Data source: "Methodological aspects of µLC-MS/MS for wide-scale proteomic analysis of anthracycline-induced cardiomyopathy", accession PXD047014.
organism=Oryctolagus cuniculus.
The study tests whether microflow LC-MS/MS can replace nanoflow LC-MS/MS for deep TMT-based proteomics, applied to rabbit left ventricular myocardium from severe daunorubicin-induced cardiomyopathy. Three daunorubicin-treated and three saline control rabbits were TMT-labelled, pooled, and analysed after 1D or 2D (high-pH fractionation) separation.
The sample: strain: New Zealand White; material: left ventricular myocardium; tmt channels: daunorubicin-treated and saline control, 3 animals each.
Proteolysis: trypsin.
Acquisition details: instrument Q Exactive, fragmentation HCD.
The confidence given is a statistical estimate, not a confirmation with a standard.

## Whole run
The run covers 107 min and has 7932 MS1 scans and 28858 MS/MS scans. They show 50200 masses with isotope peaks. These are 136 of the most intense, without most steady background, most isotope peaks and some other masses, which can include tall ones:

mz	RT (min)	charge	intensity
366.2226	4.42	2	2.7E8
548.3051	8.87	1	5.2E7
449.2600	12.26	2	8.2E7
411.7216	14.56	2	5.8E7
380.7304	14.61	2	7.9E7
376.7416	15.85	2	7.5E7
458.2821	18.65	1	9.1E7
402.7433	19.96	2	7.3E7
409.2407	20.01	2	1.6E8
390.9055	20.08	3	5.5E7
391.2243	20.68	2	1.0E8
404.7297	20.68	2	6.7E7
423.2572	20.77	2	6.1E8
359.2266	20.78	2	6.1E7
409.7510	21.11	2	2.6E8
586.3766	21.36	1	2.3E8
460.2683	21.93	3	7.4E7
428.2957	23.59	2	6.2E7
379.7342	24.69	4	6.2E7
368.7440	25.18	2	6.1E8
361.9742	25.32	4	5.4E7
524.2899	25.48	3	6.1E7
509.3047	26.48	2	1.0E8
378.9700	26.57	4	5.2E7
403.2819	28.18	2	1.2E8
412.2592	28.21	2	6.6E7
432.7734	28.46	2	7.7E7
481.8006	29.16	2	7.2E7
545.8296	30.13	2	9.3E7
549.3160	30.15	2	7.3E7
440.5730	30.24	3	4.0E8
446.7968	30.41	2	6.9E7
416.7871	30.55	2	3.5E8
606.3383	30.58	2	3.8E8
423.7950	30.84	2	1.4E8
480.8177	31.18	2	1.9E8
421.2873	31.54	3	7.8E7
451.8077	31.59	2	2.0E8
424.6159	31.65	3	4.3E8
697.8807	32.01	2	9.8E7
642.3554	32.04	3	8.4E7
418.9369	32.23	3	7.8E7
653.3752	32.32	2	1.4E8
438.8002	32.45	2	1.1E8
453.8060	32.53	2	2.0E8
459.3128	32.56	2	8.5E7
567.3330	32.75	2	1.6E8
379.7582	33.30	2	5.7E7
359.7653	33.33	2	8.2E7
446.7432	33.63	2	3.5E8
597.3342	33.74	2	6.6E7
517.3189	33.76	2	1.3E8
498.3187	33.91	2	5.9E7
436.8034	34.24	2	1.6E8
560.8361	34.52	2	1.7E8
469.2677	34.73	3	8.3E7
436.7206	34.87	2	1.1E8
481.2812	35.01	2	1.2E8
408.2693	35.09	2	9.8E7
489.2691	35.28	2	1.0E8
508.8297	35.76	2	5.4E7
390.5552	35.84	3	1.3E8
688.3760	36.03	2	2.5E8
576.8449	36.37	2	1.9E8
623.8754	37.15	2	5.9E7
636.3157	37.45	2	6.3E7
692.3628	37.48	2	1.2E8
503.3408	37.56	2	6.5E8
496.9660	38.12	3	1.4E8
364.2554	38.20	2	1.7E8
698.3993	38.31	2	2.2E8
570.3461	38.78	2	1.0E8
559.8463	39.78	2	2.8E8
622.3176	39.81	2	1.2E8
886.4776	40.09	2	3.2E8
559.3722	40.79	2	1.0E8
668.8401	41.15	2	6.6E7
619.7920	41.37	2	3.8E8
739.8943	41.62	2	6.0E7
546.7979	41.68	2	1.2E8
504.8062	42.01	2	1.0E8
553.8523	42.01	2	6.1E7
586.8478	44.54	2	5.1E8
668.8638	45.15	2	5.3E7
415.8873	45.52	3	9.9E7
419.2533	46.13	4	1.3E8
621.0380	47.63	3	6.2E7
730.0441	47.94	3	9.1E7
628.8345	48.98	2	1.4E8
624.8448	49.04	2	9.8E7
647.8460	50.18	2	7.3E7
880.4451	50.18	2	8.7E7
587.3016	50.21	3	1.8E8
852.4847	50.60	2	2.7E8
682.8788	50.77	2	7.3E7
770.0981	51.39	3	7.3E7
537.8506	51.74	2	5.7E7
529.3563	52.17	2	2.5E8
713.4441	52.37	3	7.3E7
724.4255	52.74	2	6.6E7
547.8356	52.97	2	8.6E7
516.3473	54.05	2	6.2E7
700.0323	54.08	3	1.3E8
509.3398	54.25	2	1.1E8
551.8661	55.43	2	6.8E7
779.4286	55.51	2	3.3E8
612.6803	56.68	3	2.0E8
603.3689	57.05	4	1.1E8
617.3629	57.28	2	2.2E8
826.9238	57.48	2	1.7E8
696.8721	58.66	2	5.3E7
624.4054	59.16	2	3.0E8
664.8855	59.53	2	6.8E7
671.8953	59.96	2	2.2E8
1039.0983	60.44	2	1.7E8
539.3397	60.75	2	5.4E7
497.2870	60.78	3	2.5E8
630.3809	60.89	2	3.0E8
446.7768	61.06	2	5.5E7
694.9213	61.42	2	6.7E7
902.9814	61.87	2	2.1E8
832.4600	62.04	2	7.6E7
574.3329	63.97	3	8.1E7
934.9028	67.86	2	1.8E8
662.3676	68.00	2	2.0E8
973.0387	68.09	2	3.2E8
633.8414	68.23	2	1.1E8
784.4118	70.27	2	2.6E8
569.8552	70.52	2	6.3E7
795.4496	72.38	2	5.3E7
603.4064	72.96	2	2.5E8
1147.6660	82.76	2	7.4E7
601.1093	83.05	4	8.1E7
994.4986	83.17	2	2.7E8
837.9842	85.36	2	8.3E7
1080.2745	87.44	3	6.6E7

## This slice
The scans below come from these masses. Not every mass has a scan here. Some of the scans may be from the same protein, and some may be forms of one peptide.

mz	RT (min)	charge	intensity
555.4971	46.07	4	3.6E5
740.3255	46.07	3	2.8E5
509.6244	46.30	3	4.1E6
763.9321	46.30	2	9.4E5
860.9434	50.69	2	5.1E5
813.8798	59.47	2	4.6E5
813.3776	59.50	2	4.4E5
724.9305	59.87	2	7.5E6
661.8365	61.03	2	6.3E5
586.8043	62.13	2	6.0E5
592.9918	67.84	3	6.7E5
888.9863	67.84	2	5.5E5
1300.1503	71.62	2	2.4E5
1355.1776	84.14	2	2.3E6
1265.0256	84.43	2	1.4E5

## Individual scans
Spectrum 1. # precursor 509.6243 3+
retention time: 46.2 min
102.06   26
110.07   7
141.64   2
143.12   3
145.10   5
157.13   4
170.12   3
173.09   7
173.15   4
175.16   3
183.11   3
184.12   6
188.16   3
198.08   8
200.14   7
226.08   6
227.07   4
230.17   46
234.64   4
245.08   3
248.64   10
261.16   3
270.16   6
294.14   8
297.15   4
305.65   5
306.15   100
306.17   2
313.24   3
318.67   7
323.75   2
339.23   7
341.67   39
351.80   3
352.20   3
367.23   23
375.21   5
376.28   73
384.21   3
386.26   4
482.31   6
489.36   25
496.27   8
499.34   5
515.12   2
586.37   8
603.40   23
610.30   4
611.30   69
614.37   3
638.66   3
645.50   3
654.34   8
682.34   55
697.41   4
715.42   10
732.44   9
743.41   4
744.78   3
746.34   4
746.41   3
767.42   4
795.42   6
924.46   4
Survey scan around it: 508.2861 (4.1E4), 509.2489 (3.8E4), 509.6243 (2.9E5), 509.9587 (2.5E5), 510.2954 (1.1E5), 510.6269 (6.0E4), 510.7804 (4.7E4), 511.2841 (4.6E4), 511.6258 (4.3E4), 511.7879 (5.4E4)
Explained peaks:
imm(E)	102.06
imm(H)	110.07
b1^2+	184.12
int(ED-18)	227.07
tag ion	230.17
int(ED)	245.08
b2^2+	248.64
b3-18^2+	297.15
b3^2+	306.15
a1	339.23
b4^2+	341.67
b1	367.23
y1	376.28
y2	489.36
b2	496.27
y3-17	586.37
y3	603.40
b3	611.30
a4	654.34
b4	682.34
y4-17	715.42
y4	732.44
a5	767.42
b5	795.42
b6	924.46
Best candidate: [TMT6plex]-HEDALENLK[TMT6plex]
Match confidence: secure
Protein: Interferon induced protein with tetratricopeptide repeats 1B (A0A5F9C6P3)

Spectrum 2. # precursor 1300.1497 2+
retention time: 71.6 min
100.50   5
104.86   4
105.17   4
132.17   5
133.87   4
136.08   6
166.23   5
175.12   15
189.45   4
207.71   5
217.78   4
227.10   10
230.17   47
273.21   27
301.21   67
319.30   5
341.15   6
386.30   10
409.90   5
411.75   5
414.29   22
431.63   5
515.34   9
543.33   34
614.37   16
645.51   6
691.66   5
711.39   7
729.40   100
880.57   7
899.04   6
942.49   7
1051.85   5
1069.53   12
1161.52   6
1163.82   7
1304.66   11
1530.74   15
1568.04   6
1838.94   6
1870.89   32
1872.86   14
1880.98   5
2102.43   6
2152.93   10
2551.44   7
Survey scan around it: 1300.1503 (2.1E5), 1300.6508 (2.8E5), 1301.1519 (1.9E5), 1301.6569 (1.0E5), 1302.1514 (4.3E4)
Explained peaks:
imm(Y)	136.08
y1	175.12
int(PE)	227.10
tag ion	230.17
a1	273.21
b1	301.21
int(PEN)	341.15
a2	386.30
b2	414.29
a3	515.34
b3	543.33
b4	614.37
b5-18	711.39
b5	729.40
y8	942.49
b8	1069.53
y11	1304.66
y13	1530.74
y16	1870.89
Best candidate: [TMT6plex]-ALEADPENPEFNTGYAITVYR
Match confidence: probable
Protein: Interferon induced protein with tetratricopeptide repeats 1B (A0A5F9C6P3)

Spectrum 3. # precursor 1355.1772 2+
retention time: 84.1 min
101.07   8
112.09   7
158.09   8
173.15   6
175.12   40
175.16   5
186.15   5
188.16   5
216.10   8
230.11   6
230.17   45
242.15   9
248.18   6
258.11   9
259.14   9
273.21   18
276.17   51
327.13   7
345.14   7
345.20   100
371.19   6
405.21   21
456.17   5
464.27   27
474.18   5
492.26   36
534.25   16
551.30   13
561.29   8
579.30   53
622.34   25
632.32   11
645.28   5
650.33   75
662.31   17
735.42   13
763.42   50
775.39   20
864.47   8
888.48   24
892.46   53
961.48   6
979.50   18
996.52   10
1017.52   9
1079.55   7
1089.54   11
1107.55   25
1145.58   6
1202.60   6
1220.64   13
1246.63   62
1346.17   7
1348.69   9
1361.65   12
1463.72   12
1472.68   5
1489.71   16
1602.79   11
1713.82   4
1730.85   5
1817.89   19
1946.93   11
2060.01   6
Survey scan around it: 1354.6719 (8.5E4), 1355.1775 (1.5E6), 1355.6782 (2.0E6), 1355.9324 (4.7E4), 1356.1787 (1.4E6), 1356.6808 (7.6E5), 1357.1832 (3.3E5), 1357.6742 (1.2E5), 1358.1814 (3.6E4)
Explained peaks:
imm(Q)	101.07
imm(R-17)	112.09
y1-17	158.09
y1	175.12
int(SQ)	216.10
int(TQ)	230.11
tag ion	230.17
int(QL)	242.15
int(QE)	258.11
y2-17	259.14
y2	276.17
int(ESQ-18)	327.13
int(ESQ)	345.14
b1	345.20
int(QEL)	371.19
y3	405.21
a2	464.27
int(DTQE)	474.18
b2	492.26
y4	534.25
a3	551.30
b3-18	561.29
b3	579.30
a4	622.34
b4-18	632.32
y5-17	645.28
b4	650.33
y5	662.31
a5	735.42
b5	763.42
y6	775.39
a6	864.47
y7	888.48
b6	892.46
b7-18	961.48
b7	979.50
y8	1017.52
a8	1079.55
b8-18	1089.54
b8	1107.55
y9	1145.58
b9	1220.64
y10	1246.63
parent-18^2+	1346.17
b10	1348.69
y11	1361.65
b11	1463.72
y12-17	1472.68
y12	1489.71
y13	1602.79
y14-17	1713.82
y14	1730.85
y15	1817.89
y16	1946.93
y17	2060.01
Best candidate: [TMT6plex]-DFSALESQLQDTQELLQEETR
Match confidence: secure
Protein: Myosin-9 (MYH9, G1SL68)

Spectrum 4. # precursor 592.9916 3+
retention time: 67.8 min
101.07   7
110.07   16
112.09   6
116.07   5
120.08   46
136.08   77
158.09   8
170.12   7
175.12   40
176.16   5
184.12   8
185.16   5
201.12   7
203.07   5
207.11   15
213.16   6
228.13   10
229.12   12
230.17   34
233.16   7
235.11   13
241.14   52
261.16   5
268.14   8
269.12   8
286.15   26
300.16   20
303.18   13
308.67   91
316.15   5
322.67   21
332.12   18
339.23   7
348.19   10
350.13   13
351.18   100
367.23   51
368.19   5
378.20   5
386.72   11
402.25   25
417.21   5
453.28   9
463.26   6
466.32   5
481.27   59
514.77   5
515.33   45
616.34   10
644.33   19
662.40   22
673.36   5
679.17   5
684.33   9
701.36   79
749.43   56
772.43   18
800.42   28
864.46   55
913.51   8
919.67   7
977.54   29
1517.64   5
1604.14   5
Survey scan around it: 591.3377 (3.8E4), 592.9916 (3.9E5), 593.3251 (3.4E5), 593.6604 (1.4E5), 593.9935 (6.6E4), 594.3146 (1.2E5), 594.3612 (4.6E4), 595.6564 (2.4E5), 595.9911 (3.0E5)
Explained peaks:
imm(Q)	101.07
imm(H)	110.07
imm(R-17)	112.09
imm(F)	120.08
imm(Y)	136.08
y1-17	158.09
y1	175.12
b1^2+	184.12
int(VL-28)	185.16
int(LD-28)	201.12
int(DS)	203.07
int(SF-28)	207.11
int(VL)	213.16
int(VQ)	228.13
int(LD)	229.12
tag ion	230.17
int(FL-28)	233.16
int(SF)	235.11
b2^2+	241.14
int(FL)	261.16
y2-17	286.15
y2	303.18
int(LDS)	316.15
b3^2+	322.67
int(DSF-18)	332.12
a1	339.23
int(SFL)	348.19
int(DSF)	350.13
b4^2+	351.18
b1	367.23
y3	402.25
a2	453.28
b2-18	463.26
b2	481.27
b7^2+	514.77
y4	515.33
a3	616.34
b3	644.33
y5	662.40
a4	673.36
b4-17	684.33
b4	701.36
y6	749.43
a5	772.43
b5	800.42
y7	864.46
b6	913.51
y8	977.54
Best candidate: [TMT6plex]-HNYGVLDSFLVQR
Match confidence: secure
Protein: Ig-like domain-containing protein (RLA-DRB1, A0A5F9DEG4)

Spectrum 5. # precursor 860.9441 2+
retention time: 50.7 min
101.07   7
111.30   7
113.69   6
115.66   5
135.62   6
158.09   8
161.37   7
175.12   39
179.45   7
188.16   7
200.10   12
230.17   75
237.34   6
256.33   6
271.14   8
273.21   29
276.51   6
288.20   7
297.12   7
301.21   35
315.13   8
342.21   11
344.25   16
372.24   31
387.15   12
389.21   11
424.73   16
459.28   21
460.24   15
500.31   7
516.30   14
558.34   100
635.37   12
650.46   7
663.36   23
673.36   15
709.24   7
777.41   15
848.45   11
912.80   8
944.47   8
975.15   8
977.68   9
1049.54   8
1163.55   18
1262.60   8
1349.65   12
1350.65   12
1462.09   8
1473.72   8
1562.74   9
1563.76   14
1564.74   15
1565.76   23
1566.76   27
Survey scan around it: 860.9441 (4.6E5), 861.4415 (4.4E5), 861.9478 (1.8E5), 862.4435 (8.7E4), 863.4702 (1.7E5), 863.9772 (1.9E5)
Explained peaks:
imm(Q)	101.07
y1-17	158.09
y1	175.12
int(AQ)	200.10
tag ion	230.17
int(AQA)	271.14
a1	273.21
y2	288.20
b1	301.21
int(DAQ)	315.13
y3-17	342.21
a2	344.25
b2	372.24
int(AAED)	387.15
b3	459.28
b4	516.30
y5	558.34
a5	635.37
b5	663.36
y6	673.36
b6	777.41
b7	848.45
y9	944.47
b10	1163.55
y12	1262.60
y13	1349.65
y13 isotope	1350.65
Best candidate: [TMT6plex]-AASGFNAAEDAQALR
Match confidence: secure
Protein: Annexin (ANXA4, G1TA83)

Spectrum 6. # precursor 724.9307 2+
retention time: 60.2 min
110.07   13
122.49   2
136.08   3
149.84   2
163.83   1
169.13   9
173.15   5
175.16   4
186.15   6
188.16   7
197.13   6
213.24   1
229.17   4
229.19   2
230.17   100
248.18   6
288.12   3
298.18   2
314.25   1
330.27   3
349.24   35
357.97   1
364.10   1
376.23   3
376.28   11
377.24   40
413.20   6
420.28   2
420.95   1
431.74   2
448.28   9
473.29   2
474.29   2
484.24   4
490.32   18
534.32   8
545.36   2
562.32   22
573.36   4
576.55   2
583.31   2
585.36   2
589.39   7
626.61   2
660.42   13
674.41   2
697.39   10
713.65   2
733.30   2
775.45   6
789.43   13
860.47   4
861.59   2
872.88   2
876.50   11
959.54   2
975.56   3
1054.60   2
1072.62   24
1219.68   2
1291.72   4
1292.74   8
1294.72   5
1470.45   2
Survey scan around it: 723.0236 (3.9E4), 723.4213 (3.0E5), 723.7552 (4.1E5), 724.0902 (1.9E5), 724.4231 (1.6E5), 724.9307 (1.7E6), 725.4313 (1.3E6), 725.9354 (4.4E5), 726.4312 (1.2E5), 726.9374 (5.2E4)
Explained peaks: no ion series assigned
Best candidate: unknown

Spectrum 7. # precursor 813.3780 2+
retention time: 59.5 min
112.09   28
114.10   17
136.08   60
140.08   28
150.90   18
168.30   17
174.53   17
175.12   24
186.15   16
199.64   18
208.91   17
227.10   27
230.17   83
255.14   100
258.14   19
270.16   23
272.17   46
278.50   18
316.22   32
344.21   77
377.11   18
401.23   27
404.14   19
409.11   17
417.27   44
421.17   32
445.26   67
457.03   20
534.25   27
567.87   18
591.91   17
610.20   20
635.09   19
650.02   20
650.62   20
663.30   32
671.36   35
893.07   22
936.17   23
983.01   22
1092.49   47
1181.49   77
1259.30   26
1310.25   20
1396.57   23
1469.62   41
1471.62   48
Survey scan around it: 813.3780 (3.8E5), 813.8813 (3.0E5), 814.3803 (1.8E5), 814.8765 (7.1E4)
Explained peaks:
imm(R-17)	112.09
imm(Y)	136.08
y1	175.12
int(PE)	227.10
tag ion	230.17
y2-17	255.14
y2	272.17
a1	316.22
b1	344.21
y3-17	404.14
a2	417.27
y3	421.17
b2	445.26
y4	534.25
y5	663.30
b4	671.36
b7	1092.49
y9	1181.49
Best candidate: [TMT6plex]-NTPEYEELC[Methylthio]PR
Match confidence: secure
Protein: Fibrillin-1 (FBN1, G1SKM2)

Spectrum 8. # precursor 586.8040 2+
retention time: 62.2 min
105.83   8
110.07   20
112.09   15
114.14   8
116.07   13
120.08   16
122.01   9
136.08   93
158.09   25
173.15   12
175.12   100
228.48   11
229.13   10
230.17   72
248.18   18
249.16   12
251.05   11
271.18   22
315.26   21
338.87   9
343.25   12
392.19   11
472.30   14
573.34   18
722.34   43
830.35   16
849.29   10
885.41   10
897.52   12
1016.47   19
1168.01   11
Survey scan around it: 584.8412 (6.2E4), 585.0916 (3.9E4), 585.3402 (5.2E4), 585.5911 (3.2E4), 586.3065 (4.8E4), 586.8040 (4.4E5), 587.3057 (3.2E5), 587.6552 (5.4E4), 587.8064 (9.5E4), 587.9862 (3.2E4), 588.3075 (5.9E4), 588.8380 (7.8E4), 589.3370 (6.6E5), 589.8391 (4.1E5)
Explained peaks:
imm(R-17)	112.09
imm(Y)	136.08
y1-17	158.09
y1	175.12
tag ion	230.17
int(TC[Methylthio])	251.05
y2-17	271.18
a1	315.26
b1	343.25
b2	472.30
b3	573.34
b4	722.34
y6	830.35
b5	885.41
Best candidate: [TMT6plex]-LETC[Methylthio]YLR
Match confidence: probable
Protein: Fibrillin-1 (FBN1, G1SKM2)

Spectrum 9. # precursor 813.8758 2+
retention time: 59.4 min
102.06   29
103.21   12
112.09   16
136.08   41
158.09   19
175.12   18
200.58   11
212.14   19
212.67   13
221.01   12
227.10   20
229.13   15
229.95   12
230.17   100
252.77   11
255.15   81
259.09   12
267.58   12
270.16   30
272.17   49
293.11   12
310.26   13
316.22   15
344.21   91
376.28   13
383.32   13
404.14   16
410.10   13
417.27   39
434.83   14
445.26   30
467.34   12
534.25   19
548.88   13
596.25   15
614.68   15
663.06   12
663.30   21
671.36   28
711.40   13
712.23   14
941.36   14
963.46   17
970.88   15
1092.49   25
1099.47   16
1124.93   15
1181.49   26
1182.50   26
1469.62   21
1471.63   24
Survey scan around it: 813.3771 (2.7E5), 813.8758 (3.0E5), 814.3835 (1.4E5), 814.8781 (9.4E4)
Explained peaks:
imm(E)	102.06
imm(R-17)	112.09
imm(Y)	136.08
y1-17	158.09
y1	175.12
int(PE)	227.10
tag ion	230.17
y2-17	255.15
int(EE)	259.09
y2	272.17
int(EY)	293.11
a1	316.22
b1	344.21
y3-17	404.14
a2	417.27
b2	445.26
y4	534.25
y5	663.30
b4	671.36
b6	963.46
b7	1092.49
y9	1181.49
y9 isotope	1182.50
Best candidate: [TMT6plex]-NTPEYEELC[Methylthio]PR via the M+1 peak
Match confidence: probable
Protein: Fibrillin-1 (FBN1, G1SKM2)

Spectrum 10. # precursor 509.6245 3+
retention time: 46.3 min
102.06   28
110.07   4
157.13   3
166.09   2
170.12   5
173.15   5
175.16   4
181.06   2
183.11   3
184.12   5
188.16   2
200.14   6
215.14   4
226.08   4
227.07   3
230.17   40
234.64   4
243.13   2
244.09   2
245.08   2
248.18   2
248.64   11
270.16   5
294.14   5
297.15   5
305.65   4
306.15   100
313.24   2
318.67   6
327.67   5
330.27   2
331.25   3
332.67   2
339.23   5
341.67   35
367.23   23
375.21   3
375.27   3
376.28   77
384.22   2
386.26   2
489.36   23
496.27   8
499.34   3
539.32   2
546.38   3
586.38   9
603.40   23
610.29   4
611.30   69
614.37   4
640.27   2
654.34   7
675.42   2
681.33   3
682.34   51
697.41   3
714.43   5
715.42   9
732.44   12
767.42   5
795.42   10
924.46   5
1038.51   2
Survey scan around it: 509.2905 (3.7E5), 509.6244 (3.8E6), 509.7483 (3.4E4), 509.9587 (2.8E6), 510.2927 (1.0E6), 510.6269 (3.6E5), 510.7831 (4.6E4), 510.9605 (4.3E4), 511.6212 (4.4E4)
Same precursor as scan 1 and at about the same time. Recurring here: that scan's b4, b4^2+, b5, b6, y1, y2, y3 and y4.
Explained peaks:
imm(E)	102.06
imm(H)	110.07
b1^2+	184.12
int(LE-28)	215.14
int(EN-18)	226.08
int(ED-18)	227.07
tag ion	230.17
int(LE)	243.13
int(EN)	244.09
int(ED)	245.08
b2^2+	248.64
b3-18^2+	297.15
b3^2+	306.15
b4-18^2+	332.67
a1	339.23
b4^2+	341.67
b1	367.23
y1	376.28
y2	489.36
b2	496.27
y3-17	586.38
y3	603.40
b3	611.30
a4	654.34
b4	682.34
y4-18	714.43
y4-17	715.42
y4	732.44
a5	767.42
b5	795.42
b6	924.46
b7	1038.51
Best candidate: [TMT6plex]-HEDALENLK[TMT6plex]
Match confidence: secure
Protein: Interferon induced protein with tetratricopeptide repeats 1B (A0A5F9C6P3)

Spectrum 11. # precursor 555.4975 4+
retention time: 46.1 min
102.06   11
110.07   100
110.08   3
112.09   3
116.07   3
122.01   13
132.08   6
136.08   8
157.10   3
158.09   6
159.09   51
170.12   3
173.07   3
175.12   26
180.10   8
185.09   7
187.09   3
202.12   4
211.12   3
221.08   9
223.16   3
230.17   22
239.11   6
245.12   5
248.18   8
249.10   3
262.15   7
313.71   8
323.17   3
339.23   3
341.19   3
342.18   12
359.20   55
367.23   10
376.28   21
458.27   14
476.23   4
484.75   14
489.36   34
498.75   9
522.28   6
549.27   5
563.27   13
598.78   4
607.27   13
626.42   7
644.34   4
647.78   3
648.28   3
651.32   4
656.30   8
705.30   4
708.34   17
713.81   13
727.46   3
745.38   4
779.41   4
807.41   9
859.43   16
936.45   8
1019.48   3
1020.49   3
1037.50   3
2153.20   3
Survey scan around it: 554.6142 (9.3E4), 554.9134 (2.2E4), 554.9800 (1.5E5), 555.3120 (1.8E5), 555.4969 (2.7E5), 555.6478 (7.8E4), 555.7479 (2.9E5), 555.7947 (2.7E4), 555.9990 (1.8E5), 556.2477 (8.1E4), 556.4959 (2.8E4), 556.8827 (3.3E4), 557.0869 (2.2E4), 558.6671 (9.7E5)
Explained peaks:
imm(E)	102.06
imm(H)	110.07
imm(R-17)	112.09
imm(Y)	136.08
int(PS-28)	157.10
y1-17	158.09
imm(W)	159.09
y1	175.12
y3^2+	180.10
int(PS)	185.09
tag ion	230.17
y2-17	245.12
y2	262.15
a1	339.23
y3-18	341.19
y3-17	342.18
y3	359.20
b1	367.23
y4	458.27
b6^2+	498.75
b7^2+	563.27
b8^2+	598.78
y5	607.27
b3	644.34
b9-17^2+	647.78
b9-17^2+ isotope	648.28
b9^2+	656.30
b10-17^2+	705.30
b10^2+	713.81
b4	745.38
b5	859.43
Best candidate: [TMT6plex]-HYNTNHEADDWC[Methylthio]VPSR
Match confidence: secure
Protein: Protein-serine/threonine kinase (G1SD87)

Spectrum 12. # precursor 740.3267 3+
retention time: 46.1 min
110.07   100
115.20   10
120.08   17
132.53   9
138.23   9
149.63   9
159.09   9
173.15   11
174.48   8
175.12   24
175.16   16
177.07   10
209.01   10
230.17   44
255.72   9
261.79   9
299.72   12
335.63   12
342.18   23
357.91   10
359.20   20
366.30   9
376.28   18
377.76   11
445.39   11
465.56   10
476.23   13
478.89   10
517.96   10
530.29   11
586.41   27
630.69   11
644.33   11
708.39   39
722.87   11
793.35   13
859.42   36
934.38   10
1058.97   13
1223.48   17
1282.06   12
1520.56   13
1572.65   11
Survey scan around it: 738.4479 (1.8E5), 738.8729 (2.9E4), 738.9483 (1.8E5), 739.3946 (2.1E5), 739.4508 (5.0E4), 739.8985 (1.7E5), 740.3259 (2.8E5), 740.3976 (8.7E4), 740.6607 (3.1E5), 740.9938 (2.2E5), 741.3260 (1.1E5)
Same neutral mass as scan 11, in a different charge state and at about the same time. Recurring here: scan 11's b3, b5, y1 and y3.
Explained peaks:
imm(H)	110.07
imm(W)	159.09
y1	175.12
tag ion	230.17
y3-17	342.18
y3	359.20
b2	530.29
b3	644.33
y6	793.35
b5	859.42
y10	1223.48
Best candidate: [TMT6plex]-HYNTNHEADDWC[Methylthio]VPSR
Match confidence: probable
Protein: Protein-serine/threonine kinase (G1SD87)

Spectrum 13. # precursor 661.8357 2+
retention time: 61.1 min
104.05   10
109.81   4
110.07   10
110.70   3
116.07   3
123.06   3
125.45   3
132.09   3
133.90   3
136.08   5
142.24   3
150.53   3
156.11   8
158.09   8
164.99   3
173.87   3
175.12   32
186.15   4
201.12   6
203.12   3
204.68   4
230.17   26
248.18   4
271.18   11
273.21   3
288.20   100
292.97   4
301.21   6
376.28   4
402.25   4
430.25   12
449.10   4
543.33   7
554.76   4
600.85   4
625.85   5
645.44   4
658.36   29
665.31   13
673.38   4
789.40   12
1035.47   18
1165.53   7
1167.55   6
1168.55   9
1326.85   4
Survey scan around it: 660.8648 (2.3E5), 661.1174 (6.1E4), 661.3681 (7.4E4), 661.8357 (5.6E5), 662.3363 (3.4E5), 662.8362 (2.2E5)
Explained peaks:
imm(M)	104.05
y1-17	158.09
y1	175.12
tag ion	230.17
y2-17	271.18
a1	273.21
y2	288.20
b1	301.21
a2	402.25
b2	430.25
b3	543.33
b4	658.36
y5	665.31
b5	789.40
b7	1035.47
Best candidate: [TMT6plex]-AEIDMMDIR
Match confidence: secure
Protein: Annexin (ANXA4, G1TA83)

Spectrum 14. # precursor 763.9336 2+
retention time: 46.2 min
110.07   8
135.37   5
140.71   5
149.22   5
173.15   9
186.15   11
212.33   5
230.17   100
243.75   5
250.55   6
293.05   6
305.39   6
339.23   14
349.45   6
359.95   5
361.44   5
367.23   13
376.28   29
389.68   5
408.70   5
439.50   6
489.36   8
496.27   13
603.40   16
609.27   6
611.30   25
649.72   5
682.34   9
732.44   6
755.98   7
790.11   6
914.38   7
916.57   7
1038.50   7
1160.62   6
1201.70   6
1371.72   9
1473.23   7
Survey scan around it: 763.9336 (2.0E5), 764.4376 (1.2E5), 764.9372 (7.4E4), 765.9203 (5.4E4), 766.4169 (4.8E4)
Same neutral mass as scan 10, in a different charge state and at about the same time. Shared peaks include scan 10's b2, b3, b4, b7, y1, y2, y3 and y4.
Explained peaks:
imm(H)	110.07
tag ion	230.17
a1	339.23
b1	367.23
y1	376.28
y2	489.36
b2	496.27
y3	603.40
b3	611.30
b4	682.34
y4	732.44
y6	916.57
b7	1038.50
Best candidate: [TMT6plex]-HEDALENLK[TMT6plex]
Match confidence: secure
Protein: Interferon induced protein with tetratricopeptide repeats 1B (A0A5F9C6P3)

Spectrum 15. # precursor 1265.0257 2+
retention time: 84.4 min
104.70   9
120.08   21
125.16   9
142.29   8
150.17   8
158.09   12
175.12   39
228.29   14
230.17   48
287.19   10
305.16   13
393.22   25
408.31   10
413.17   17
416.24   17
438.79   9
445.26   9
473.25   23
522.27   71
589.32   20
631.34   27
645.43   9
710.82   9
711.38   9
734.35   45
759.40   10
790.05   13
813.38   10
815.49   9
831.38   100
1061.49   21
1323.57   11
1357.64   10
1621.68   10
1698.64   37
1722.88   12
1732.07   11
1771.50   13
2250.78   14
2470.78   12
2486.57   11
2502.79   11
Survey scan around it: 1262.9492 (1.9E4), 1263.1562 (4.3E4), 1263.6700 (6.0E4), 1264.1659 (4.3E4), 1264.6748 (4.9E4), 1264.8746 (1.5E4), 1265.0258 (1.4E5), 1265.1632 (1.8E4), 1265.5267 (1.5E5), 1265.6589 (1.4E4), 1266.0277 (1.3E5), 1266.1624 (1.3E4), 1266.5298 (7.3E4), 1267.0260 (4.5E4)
Explained peaks:
imm(F)	120.08
y1-17	158.09
y1	175.12
tag ion	230.17
b1	287.19
y2-17	305.16
y3	393.22
int(PDEA)	413.17
b2	416.24
a3	445.26
b3	473.25
y4	522.27
y6	734.35
b6-18	813.38
b6	831.38
y9	1061.49
y11	1323.57
Best candidate: [TMT6plex]-GEGWGDPC[Methylthio]ELC[Methylthio]PTEPDEAFR
Match confidence: secure
Protein: Fibrillin-1 (FBN1, G1SKM2)

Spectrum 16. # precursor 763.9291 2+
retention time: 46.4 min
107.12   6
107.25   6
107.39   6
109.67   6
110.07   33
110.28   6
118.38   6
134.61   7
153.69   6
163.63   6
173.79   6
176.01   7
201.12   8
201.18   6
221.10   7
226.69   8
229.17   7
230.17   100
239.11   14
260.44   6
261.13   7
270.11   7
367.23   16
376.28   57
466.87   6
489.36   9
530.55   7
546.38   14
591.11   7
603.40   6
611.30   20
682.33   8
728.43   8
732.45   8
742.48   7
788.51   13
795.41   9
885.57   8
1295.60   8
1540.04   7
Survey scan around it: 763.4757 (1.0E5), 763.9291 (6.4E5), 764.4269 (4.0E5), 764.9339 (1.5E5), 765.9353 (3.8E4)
Same neutral mass as scan 1, in a different charge state and at about the same time. The peaks in common include scan 1's b1, b3, b4, b5, y1, y2, y3 and y4.
Explained peaks:
imm(H)	110.07
tag ion	230.17
b1	367.23
y1	376.28
y2	489.36
y3	603.40
b3	611.30
b4	682.33
y4	732.45
b5	795.41
Best candidate: [TMT6plex]-HEDALENLK[TMT6plex]
Match confidence: probable
Protein: Interferon induced protein with tetratricopeptide repeats 1B (A0A5F9C6P3)

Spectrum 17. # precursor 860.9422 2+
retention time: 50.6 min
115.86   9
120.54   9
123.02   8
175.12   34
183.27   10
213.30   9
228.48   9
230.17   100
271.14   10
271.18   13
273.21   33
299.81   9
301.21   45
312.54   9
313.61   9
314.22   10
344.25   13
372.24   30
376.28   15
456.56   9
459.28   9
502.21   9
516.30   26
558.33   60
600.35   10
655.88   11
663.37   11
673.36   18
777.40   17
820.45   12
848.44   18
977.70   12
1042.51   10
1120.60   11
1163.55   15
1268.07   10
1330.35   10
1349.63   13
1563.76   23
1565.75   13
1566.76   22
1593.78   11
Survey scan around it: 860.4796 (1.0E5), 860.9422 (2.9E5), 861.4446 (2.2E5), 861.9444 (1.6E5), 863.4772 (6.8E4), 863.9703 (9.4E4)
The same precursor as scan 5 and at about the same time. Shared peaks include that scan's b5, b6, b7, b10, y1, y5, y6 and y13.
Explained peaks:
y1	175.12
tag ion	230.17
int(AQA)	271.14
y2-17	271.18
a1	273.21
b1	301.21
a2	344.25
b2	372.24
b3	459.28
b4	516.30
y5	558.33
b5	663.37
y6	673.36
b6	777.40
a7	820.45
b7	848.44
b10	1163.55
y13	1349.63
Best candidate: [TMT6plex]-AASGFNAAEDAQALR
Match confidence: secure
Protein: Annexin (ANXA4, G1TA83)

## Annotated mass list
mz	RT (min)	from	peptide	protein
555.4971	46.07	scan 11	[TMT6plex]-HYNTNHEADDWC[Methylthio]VPSR	Protein-serine/threonine kinase (G1SD87)
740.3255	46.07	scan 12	[TMT6plex]-HYNTNHEADDWC[Methylthio]VPSR	Protein-serine/threonine kinase (G1SD87)
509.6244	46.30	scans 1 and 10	[TMT6plex]-HEDALENLK[TMT6plex]	Interferon induced protein with tetratricopeptide repeats 1B (A0A5F9C6P3)
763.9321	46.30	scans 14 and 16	[TMT6plex]-HEDALENLK[TMT6plex]	Interferon induced protein with tetratricopeptide repeats 1B (A0A5F9C6P3)
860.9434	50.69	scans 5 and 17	[TMT6plex]-AASGFNAAEDAQALR	ANXA4
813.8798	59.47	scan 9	[TMT6plex]-NTPEYEELC[Methylthio]PR via the M+1 peak	FBN1
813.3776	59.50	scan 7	[TMT6plex]-NTPEYEELC[Methylthio]PR	FBN1
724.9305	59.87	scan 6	unknown	-
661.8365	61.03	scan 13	[TMT6plex]-AEIDMMDIR	ANXA4
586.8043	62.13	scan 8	[TMT6plex]-LETC[Methylthio]YLR	FBN1
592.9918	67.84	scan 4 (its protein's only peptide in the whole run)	[TMT6plex]-HNYGVLDSFLVQR	RLA-DRB1 (rests on one peptide)
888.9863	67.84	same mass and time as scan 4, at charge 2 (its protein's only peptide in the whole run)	[TMT6plex]-HNYGVLDSFLVQR	RLA-DRB1 (rests on one peptide)
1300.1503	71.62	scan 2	[TMT6plex]-ALEADPENPEFNTGYAITVYR	Interferon induced protein with tetratricopeptide repeats 1B (A0A5F9C6P3)
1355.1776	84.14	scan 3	[TMT6plex]-DFSALESQLQDTQELLQEETR	MYH9
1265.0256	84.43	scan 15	[TMT6plex]-GEGWGDPC[Methylthio]ELC[Methylthio]PTEPDEAFR	FBN1

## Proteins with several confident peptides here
- Scans 1, 2, 10, 14 and 16: 2 peptides of Interferon induced protein with tetratricopeptide repeats 1B (A0A5F9C6P3). These scans cover residues 77-85 and 176-196 of its 467 residues.
- Scans 5, 13 and 17: 2 peptides of Annexin (ANXA4, G1TA83). These scans cover residues 12-26 and 278-286 of its 321 residues.
- Scans 7, 8, 9 and 15: 3 peptides of Fibrillin-1 (FBN1, G1SKM2). These scans cover residues 957-963, 1002-1012 and 2049-2068 of its 2831 residues.